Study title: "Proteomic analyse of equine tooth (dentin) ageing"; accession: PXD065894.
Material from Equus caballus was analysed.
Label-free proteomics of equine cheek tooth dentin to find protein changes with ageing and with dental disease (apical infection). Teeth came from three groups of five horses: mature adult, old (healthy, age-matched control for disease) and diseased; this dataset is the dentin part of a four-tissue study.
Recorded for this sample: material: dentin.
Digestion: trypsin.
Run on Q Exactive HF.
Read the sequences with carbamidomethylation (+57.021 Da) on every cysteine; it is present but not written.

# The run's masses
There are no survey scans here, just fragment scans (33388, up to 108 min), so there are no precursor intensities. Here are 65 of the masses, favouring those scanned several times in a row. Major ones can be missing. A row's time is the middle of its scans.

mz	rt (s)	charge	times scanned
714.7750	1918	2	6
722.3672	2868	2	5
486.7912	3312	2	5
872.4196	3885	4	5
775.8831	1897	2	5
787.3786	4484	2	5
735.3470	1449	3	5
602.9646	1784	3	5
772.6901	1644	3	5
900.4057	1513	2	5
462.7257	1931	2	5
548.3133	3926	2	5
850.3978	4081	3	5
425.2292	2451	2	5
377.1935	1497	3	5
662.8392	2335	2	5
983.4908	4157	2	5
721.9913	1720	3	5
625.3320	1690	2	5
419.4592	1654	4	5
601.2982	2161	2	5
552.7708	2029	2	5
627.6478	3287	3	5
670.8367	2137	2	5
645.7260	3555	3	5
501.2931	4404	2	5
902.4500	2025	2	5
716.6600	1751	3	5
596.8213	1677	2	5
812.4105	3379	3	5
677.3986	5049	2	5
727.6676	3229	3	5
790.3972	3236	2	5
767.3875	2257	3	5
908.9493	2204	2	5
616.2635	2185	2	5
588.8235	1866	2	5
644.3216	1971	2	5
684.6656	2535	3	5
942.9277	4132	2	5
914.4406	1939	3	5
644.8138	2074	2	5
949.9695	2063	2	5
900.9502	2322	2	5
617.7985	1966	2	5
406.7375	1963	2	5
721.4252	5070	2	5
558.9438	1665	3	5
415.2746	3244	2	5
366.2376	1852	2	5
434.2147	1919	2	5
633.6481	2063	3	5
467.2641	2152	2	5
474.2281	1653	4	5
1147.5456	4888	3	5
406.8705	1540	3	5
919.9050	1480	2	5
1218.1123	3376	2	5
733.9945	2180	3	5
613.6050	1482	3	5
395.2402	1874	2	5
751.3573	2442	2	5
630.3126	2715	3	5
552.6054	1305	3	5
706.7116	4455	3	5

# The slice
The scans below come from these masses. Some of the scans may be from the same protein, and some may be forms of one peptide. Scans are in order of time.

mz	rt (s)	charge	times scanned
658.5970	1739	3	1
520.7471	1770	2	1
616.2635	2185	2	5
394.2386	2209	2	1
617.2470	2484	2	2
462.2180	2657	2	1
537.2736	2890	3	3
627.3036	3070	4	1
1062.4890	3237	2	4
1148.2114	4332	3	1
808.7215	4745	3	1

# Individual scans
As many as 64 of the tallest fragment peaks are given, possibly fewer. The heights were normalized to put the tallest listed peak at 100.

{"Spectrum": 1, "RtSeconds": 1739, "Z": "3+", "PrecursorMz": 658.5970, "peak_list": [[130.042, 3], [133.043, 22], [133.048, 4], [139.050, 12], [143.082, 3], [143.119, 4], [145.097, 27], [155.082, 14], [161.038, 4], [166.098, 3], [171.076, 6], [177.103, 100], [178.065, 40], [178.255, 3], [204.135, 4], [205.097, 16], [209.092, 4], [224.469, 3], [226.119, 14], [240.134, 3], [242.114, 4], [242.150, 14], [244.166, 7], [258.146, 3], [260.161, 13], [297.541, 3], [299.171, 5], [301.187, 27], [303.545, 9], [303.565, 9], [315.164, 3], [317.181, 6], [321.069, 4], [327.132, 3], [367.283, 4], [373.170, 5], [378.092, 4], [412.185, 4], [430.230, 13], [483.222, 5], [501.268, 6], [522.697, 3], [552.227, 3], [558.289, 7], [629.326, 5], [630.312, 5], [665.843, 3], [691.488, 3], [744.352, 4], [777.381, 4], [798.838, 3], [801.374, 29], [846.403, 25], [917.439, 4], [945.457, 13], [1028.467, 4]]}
Proposed sequence: no peptide assigned

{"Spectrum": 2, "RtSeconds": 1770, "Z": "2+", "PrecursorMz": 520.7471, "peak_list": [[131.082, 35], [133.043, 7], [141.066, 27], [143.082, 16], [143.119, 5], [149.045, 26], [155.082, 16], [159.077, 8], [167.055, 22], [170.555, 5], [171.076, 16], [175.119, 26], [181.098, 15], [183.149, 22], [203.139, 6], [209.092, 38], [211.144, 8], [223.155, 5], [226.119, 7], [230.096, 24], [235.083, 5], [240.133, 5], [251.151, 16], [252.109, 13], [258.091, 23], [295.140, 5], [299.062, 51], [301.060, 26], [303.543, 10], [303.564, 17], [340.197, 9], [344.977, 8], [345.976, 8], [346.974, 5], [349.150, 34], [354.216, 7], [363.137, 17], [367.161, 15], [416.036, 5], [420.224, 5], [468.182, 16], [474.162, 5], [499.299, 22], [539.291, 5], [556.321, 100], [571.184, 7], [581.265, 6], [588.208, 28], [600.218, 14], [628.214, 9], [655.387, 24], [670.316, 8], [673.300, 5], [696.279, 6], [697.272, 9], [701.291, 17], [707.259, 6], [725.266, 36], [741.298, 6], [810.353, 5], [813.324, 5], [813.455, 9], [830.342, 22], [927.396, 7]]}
Proposed sequence: LPCSENHLA
Est. probability: 75%
Peak labels: 133.043 (Imm-C(cam)), 183.149 (a2), 203.139 (y2), 211.144 (b2), 340.197 (y3), 670.316 (y6), 673.300 (a6), 701.291 (b6), 813.324 (y7-NH3), 830.342 (y7), 927.396 (y8)

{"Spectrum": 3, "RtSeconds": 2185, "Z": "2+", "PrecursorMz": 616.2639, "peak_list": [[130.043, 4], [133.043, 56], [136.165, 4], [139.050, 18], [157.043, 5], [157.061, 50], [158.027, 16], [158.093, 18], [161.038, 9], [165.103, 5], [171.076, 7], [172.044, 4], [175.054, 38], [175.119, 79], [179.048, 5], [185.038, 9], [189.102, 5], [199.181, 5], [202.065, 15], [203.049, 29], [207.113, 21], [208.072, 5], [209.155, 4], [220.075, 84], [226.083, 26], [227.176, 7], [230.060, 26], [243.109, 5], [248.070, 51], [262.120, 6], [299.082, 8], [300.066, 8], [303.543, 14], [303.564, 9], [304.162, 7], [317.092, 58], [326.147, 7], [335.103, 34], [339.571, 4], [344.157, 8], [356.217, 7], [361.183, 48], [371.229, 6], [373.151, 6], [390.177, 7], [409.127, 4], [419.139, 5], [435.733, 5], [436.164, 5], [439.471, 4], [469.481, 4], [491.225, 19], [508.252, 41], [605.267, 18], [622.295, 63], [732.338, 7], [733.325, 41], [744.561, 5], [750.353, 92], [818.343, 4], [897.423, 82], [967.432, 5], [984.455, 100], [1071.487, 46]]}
Proposed sequence: CSSFQNFGER
Est. probability: 99%
Peak labels: 133.043 (a1), 158.093 (y1-NH3), 175.119 (y1), 220.075 (a2), 230.060 (b2-H2O), 243.109 (int(QN)), 248.070 (b2), 262.120 (int(NF)), 304.162 (y2), 317.092 (b3-H2O), 335.103 (b3), 344.157 (y3-NH3), 361.183 (y3), 390.177 (int(FQN)), 491.225 (y4-NH3), 508.252 (y4), 605.267 (y5-NH3), 622.295 (y5), 732.338 (y6-H2O), 733.325 (y6-NH3), 750.353 (y6), 897.423 (y7), 967.432 (y8-NH3), 984.455 (y8), 1071.487 (y9)

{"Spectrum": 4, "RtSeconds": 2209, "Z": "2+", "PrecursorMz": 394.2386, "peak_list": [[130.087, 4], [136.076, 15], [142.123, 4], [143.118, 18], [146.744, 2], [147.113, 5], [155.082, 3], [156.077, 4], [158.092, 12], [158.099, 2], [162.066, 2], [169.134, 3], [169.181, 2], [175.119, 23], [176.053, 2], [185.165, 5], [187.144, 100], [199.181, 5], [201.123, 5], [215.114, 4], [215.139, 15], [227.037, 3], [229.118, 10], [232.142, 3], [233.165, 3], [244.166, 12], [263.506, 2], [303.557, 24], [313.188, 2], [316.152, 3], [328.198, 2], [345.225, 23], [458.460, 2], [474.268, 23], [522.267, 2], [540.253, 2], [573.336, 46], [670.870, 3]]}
Proposed sequence: TLVEIGR
Est. probability: 99%
Peak labels: 158.092 (y1-NH3), 175.119 (y1), 187.144 (a2), 201.123 (int(VE-CO)), 215.114 (y2-NH3), 215.139 (b2), 229.118 (int(VE)), 232.142 (y2), 328.198 (y3-NH3), 345.225 (y3), 474.268 (y4), 573.336 (y5)

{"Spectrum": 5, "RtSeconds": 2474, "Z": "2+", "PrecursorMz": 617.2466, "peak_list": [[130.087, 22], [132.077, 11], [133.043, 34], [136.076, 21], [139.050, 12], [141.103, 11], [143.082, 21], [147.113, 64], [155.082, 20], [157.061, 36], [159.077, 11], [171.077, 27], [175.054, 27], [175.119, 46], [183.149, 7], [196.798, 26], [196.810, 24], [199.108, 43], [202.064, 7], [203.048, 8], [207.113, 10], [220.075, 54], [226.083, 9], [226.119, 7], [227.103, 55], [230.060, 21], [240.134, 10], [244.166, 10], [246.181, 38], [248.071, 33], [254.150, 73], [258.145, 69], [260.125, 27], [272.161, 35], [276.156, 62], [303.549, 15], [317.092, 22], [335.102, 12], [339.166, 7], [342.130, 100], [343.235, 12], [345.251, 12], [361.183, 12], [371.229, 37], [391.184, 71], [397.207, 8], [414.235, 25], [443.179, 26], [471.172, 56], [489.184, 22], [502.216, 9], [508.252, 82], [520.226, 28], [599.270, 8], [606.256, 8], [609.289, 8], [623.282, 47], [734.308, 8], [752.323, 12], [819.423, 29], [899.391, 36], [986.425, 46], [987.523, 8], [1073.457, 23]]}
Compared with scan 3, this peptide measures about 1.97 Da heavier. The peaks in common include scan 3's b2, b3, y1, y3 and y4. Moved by the same mass: scan 3's y6 to 752.323, y7 to 899.391, y8 to 986.425, y9 to 1073.457.
Proposed sequence: CSSFQ[Deamidated]N[Deamidated]FGER
Est. probability: 99%
Peak labels: 133.043 (a1), 175.119 (y1), 220.075 (a2), 230.060 (b2-H2O), 248.071 (b2), 317.092 (b3-H2O), 335.102 (b3), 361.183 (y3), 508.252 (y4), 606.256 (y5-NH3), 623.282 (y5), 734.308 (y6-H2O), 752.323 (y6), 899.391 (y7), 986.425 (y8), 1073.457 (y9)

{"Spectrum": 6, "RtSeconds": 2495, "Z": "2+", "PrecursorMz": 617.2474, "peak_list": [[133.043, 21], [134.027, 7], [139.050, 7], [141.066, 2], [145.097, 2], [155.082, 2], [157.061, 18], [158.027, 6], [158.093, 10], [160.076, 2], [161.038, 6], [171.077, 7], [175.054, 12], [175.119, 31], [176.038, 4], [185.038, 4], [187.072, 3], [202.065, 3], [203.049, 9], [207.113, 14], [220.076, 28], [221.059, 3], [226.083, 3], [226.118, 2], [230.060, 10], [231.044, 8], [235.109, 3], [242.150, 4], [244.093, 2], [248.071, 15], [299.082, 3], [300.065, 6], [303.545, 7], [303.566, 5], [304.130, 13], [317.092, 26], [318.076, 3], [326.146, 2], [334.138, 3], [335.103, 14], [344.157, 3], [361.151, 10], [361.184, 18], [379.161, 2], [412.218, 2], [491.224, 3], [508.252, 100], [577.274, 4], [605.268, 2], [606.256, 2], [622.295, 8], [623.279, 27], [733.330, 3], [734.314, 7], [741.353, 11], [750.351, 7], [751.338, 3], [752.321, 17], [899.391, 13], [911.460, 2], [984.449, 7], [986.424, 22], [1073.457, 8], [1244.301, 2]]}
The same precursor as scan 5 and at about the same time. Shared peaks include that scan's y1, y3, y4, y5, y6, y7, y8 and y9.
Proposed sequence: CSSFQ[Deamidated]N[Deamidated]FGER
Est. probability: 95%
Peak labels: 133.043 (a1), 158.093 (y1-NH3), 175.119 (y1), 187.072 (int(GE)), 207.113 (int(SF-CO)), 220.076 (a2), 230.060 (b2-H2O), 235.109 (int(SF)), 248.071 (b2), 317.092 (b3-H2O), 334.138 (int(FGE)), 335.103 (b3), 344.157 (y3-NH3), 361.184 (y3), 491.224 (y4-NH3), 508.252 (y4), 605.268 (y5-H2O), 606.256 (y5-NH3), 623.279 (y5), 734.314 (y6-H2O), 752.321 (y6), 899.391 (y7), 986.424 (y8), 1073.457 (y9)

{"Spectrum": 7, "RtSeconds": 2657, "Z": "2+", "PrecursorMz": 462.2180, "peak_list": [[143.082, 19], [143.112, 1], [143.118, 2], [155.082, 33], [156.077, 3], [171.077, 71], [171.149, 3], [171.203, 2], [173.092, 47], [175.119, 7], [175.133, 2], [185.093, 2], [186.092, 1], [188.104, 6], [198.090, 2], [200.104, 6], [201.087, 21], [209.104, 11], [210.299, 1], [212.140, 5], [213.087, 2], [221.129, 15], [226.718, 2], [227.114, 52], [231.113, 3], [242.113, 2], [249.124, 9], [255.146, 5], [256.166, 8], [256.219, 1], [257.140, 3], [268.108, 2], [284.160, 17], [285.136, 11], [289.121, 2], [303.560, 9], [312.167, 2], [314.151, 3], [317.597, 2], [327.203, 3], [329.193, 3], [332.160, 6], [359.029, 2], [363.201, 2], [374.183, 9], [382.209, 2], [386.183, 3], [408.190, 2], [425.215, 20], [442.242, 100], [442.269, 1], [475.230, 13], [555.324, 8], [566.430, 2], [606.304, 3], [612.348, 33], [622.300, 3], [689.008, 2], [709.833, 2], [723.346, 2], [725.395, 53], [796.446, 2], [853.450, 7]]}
Proposed sequence: AETFTFHA
Est. probability: 98%
Peak labels: 173.092 (a2), 201.087 (b2), 209.104 (y2-H2O), 227.114 (y2), 374.183 (y3), 386.183 (int(TFH)), 475.230 (y4), 622.300 (y5), 723.346 (y6)

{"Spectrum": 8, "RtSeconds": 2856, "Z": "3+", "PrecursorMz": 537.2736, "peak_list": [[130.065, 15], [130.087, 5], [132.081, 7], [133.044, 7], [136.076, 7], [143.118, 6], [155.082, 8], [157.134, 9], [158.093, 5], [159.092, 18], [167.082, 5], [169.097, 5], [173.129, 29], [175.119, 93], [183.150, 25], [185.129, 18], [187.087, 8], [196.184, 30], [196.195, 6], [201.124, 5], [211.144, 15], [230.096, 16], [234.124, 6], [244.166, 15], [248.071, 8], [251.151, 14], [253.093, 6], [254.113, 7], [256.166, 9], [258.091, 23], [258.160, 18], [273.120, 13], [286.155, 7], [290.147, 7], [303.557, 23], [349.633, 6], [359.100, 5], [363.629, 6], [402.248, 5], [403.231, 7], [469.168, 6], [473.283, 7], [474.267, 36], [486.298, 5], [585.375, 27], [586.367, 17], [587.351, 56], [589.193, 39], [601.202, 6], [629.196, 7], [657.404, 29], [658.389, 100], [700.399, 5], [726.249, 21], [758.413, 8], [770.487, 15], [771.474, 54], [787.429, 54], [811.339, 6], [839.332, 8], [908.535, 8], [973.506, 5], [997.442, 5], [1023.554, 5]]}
Proposed sequence: LPCSEN[Deamidated]HLALALN[Deamidated]R
Est. probability: 98%
Peak labels: 133.044 (Imm-C(cam)), 157.134 (int(LA-CO)), 158.093 (y1-NH3), 175.119 (y1), 183.150 (a2), 185.129 (int(LA)), 211.144 (b2), 230.096 (int(PC-CO)), 248.071 (int(CS)), 251.151 (int(HL)), 253.093 (int(N[Deamidated]H)), 256.166 (int(ALA)), 258.091 (int(PC)), 273.120 (y2-NH3), 290.147 (y2), 403.231 (y3), 469.168 (int(SEN[Deamidated]H)), 474.267 (y4), 587.351 (y5), 589.193 (int(PCSEN[Deamidated])), 658.389 (y6), 726.249 (int(PCSEN[Deamidated]H)), 771.474 (y7), 811.339 (a7), 839.332 (b7), 908.535 (y8), 1023.554 (y9)

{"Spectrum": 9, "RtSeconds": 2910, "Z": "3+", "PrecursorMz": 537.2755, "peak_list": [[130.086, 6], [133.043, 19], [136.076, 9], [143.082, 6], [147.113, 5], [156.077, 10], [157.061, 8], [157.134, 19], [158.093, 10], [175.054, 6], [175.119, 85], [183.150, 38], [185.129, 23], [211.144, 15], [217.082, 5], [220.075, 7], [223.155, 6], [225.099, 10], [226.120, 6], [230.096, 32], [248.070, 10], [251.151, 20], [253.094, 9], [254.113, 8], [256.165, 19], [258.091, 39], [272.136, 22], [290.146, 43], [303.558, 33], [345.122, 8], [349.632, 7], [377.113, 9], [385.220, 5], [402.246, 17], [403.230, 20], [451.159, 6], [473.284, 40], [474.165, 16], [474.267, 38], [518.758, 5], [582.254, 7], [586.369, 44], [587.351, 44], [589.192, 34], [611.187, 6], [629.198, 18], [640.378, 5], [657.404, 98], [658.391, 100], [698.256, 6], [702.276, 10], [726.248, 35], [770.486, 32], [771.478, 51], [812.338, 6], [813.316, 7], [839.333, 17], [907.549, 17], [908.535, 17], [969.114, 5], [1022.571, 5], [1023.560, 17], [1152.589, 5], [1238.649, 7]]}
The same precursor as scan 8. Recurring here: that scan's y2, y3, y4, y5, y6, y7, y8 and y9.
Proposed sequence: LPCSEN[Deamidated]HLALALN[Deamidated]R
Est. probability: 60%
Not ruled out: LPCSEN[Deamidated]HLALALNR via the M+1 peak, 35%
The extra dalton could be deamidation or an isotope peak.
Peak labels, assuming the first: 133.043 (Imm-C(cam)), 158.093 (y1-NH3), 175.119 (y1), 183.150 (a2), 211.144 (b2), 256.165 (int(ALA)), 272.136 (y2-H2O), 290.146 (y2), 345.122 (int(PCS)), 377.113 (int(CSE)), 385.220 (y3-H2O), 403.230 (y3), 474.165 (int(PCSE)), 474.267 (y4), 587.351 (y5), 589.192 (int(PCSEN[Deamidated])), 658.391 (y6), 702.276 (b6), 726.248 (int(PCSEN[Deamidated]H)), 771.478 (y7), 839.333 (b7), 908.535 (y8), 1023.560 (y9)

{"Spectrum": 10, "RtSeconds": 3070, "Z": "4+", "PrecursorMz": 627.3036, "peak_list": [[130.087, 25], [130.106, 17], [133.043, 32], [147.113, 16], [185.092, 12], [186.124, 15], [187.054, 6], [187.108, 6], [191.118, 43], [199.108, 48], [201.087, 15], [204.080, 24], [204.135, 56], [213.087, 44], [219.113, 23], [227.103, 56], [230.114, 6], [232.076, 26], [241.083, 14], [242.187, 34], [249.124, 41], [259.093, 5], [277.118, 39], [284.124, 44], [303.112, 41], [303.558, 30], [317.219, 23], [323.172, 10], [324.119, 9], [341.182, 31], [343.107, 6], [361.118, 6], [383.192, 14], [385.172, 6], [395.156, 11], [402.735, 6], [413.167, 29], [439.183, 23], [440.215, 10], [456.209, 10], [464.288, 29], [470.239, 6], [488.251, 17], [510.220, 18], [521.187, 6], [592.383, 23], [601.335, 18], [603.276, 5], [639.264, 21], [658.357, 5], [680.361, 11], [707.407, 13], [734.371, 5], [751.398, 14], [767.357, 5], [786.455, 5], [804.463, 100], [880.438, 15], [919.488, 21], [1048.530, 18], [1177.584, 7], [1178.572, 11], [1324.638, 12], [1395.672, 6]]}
Proposed sequence: LKPEPDAQ[Deamidated]CAAFQ[Deamidated]EDPDKFLGK
Est. probability: 90%
Not ruled out: LKPEPDAQCAAFQ[Deamidated]EDPDKFLGK via the M+1 peak, 5%
The extra dalton could be deamidation or an isotope peak.
Peak labels, assuming the first: 130.087 (y1-NH3), 133.043 (Imm-C(cam)), 147.113 (y1), 186.124 (y2-H2O), 187.108 (y2-NH3), 204.135 (y2), 242.187 (b2), 284.124 (int(PDA)), 303.112 (int(CAA)), 317.219 (y3), 341.182 (int(PDK)), 361.118 (int(AQ[Deamidated]C)), 402.735 (y7++), 413.167 (int(EPDA)), 439.183 (int(PEPD)), 456.209 (int(DPDK)), 464.288 (y4), 488.251 (int(PDKF)), 510.220 (int(PEPDA)), 521.187 (int(FQ[Deamidated]ED)), 592.383 (y5), 601.335 (int(PDKFL)), 639.264 (int(PEPDAQ[Deamidated])), 658.357 (int(PDKFLG)), 680.361 (b6), 707.407 (y6), 734.371 (b7-NH3), 751.398 (b7), 786.455 (y7-H2O), 804.463 (y7), 880.438 (b8), 919.488 (y8), 1048.530 (y9), 1177.584 (y10), 1324.638 (y11), 1395.672 (y12)

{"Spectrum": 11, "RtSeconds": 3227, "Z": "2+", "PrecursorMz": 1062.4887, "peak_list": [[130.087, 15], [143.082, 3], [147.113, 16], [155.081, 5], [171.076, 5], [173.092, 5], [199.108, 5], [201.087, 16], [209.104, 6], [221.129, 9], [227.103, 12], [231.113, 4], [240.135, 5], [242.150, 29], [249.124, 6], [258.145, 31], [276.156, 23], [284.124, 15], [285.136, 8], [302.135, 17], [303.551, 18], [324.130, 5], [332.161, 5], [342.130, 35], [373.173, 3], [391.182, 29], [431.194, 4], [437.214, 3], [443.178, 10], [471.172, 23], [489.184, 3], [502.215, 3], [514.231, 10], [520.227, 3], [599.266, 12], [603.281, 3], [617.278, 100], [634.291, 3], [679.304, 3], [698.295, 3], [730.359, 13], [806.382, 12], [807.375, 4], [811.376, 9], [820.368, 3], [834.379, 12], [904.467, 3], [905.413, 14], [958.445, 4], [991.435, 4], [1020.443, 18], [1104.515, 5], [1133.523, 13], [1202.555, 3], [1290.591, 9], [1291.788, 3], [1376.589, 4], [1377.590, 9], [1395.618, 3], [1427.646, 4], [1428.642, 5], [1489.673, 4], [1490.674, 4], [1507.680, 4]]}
Proposed sequence: AETFTFHADICTLPEDEK
Est. probability: 99%
Peak labels: 130.087 (y1-NH3), 147.113 (y1), 173.092 (a2), 199.108 (int(PE-CO)), 201.087 (b2), 209.104 (int(HA)), 221.129 (int(TF-CO)), 227.103 (int(PE)), 231.113 (int(TF-H2O)), 249.124 (int(TF)), 258.145 (y2-H2O), 276.156 (y2), 284.124 (b3-H2O), 285.136 (int(FH)), 302.135 (b3), 324.130 (int(HAD)), 342.130 (int(PED)), 373.173 (y3-H2O), 391.182 (y3), 431.194 (b4-H2O), 437.214 (int(HADI)), 471.172 (int(PEDE)), 502.215 (y4-H2O), 520.227 (y4), 599.266 (y5-H2O), 617.278 (y5), 679.304 (b6-H2O), 730.359 (y6), 806.382 (a7), 834.379 (b7), 905.413 (b8), 991.435 (y8), 1020.443 (b9), 1104.515 (y9), 1133.523 (b10), 1290.591 (y11), 1376.589 (b12-H2O), 1427.646 (y12), 1428.642 (y12 isotope), 1489.673 (b13-H2O), 1490.674 (b13-H2O isotope), 1507.680 (b13)

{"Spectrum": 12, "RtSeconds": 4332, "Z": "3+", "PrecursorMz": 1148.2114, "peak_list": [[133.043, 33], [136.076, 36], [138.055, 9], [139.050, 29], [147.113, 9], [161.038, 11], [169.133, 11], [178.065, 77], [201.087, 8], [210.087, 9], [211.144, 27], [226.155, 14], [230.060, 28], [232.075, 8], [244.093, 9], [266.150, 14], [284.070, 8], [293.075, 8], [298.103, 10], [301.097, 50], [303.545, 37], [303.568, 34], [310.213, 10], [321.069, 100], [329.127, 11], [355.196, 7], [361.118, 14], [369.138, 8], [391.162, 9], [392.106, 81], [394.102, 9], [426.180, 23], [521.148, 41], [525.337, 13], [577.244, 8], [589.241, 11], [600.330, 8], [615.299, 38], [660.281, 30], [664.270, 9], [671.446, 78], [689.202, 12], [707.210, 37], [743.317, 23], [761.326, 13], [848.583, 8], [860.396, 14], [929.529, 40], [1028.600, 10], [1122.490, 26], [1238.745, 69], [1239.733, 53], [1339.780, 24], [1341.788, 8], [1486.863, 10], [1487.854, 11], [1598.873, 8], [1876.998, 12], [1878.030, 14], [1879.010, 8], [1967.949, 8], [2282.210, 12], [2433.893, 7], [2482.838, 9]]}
Proposed sequence: CCAEADPPACYATVFDQFTPLVEEPKSLVK
Est. probability: 90%
Peak labels: 133.043 (a1), 136.076 (Imm-Y), 147.113 (y1), 201.087 (int(AE)), 211.144 (int(PL)), 226.155 (int(PK)), 232.075 (int(CA)), 244.093 (int(DQ)), 266.150 (int(PPA)), 293.075 (a2), 310.213 (int(PLV)), 321.069 (b2), 329.127 (int(PAC)), 355.196 (int(EPK)), 361.118 (int(CAE)), 391.162 (int(FDQ)), 392.106 (b3), 426.180 (int(PPAC)), 521.148 (b4), 525.337 (int(PKSLV)), 589.241 (int(PPACY)), 660.281 (int(PPACYA)), 671.446 (y6), 689.202 (b6-H2O), 707.210 (b6), 929.529 (y8), 1028.600 (y9), 1238.745 (y11), 1339.780 (y12), 1486.863 (y13), 1487.854 (y13 isotope), 1876.998 (y16)

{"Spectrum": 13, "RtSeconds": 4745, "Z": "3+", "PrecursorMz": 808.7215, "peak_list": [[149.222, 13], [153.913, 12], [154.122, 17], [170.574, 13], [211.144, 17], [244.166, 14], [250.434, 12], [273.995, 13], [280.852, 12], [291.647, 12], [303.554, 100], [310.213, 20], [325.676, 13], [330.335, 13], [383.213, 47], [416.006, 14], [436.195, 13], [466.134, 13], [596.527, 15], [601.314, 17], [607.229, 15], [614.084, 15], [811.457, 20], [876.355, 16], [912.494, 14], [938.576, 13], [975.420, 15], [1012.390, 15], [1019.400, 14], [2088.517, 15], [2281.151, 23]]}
Proposed sequence: DPPACYATVFDQFTPLVEEPK
Est. probability: 90%
Peak labels: 244.166 (y2), 601.314 (y5), 811.457 (y7), 876.355 (b8), 912.494 (y8), 975.420 (b9)

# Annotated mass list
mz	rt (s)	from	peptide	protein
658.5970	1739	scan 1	unlabelled	-
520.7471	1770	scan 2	LPCSENHLA (uncertain)	ALB, if the peptide is right
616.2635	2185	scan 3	CSSFQNFGER	ALB
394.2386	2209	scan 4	TLVEIGR	ALB
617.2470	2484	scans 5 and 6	CSSFQ[Deamidated]N[Deamidated]FGER	ALB
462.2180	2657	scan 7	AETFTFHA	ALB
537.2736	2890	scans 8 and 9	LPCSEN[Deamidated]HLALALN[Deamidated]R	ALB
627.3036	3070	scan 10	LKPEPDAQ[Deamidated]CAAFQ[Deamidated]EDPDKFLGK	ALB
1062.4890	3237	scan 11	AETFTFHADICTLPEDEK	ALB
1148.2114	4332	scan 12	CCAEADPPACYATVFDQFTPLVEEPKSLVK	a variant or close relative of ALB
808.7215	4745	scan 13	DPPACYATVFDQFTPLVEEPK	a variant or close relative of ALB

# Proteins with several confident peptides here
- Scans 3, 4, 5, 6, 7, 8, 9, 10, 11, 12 and 13: 8 peptides of Albumin (ALB, P35747) or of its close relatives. Scan 2 may belong here too.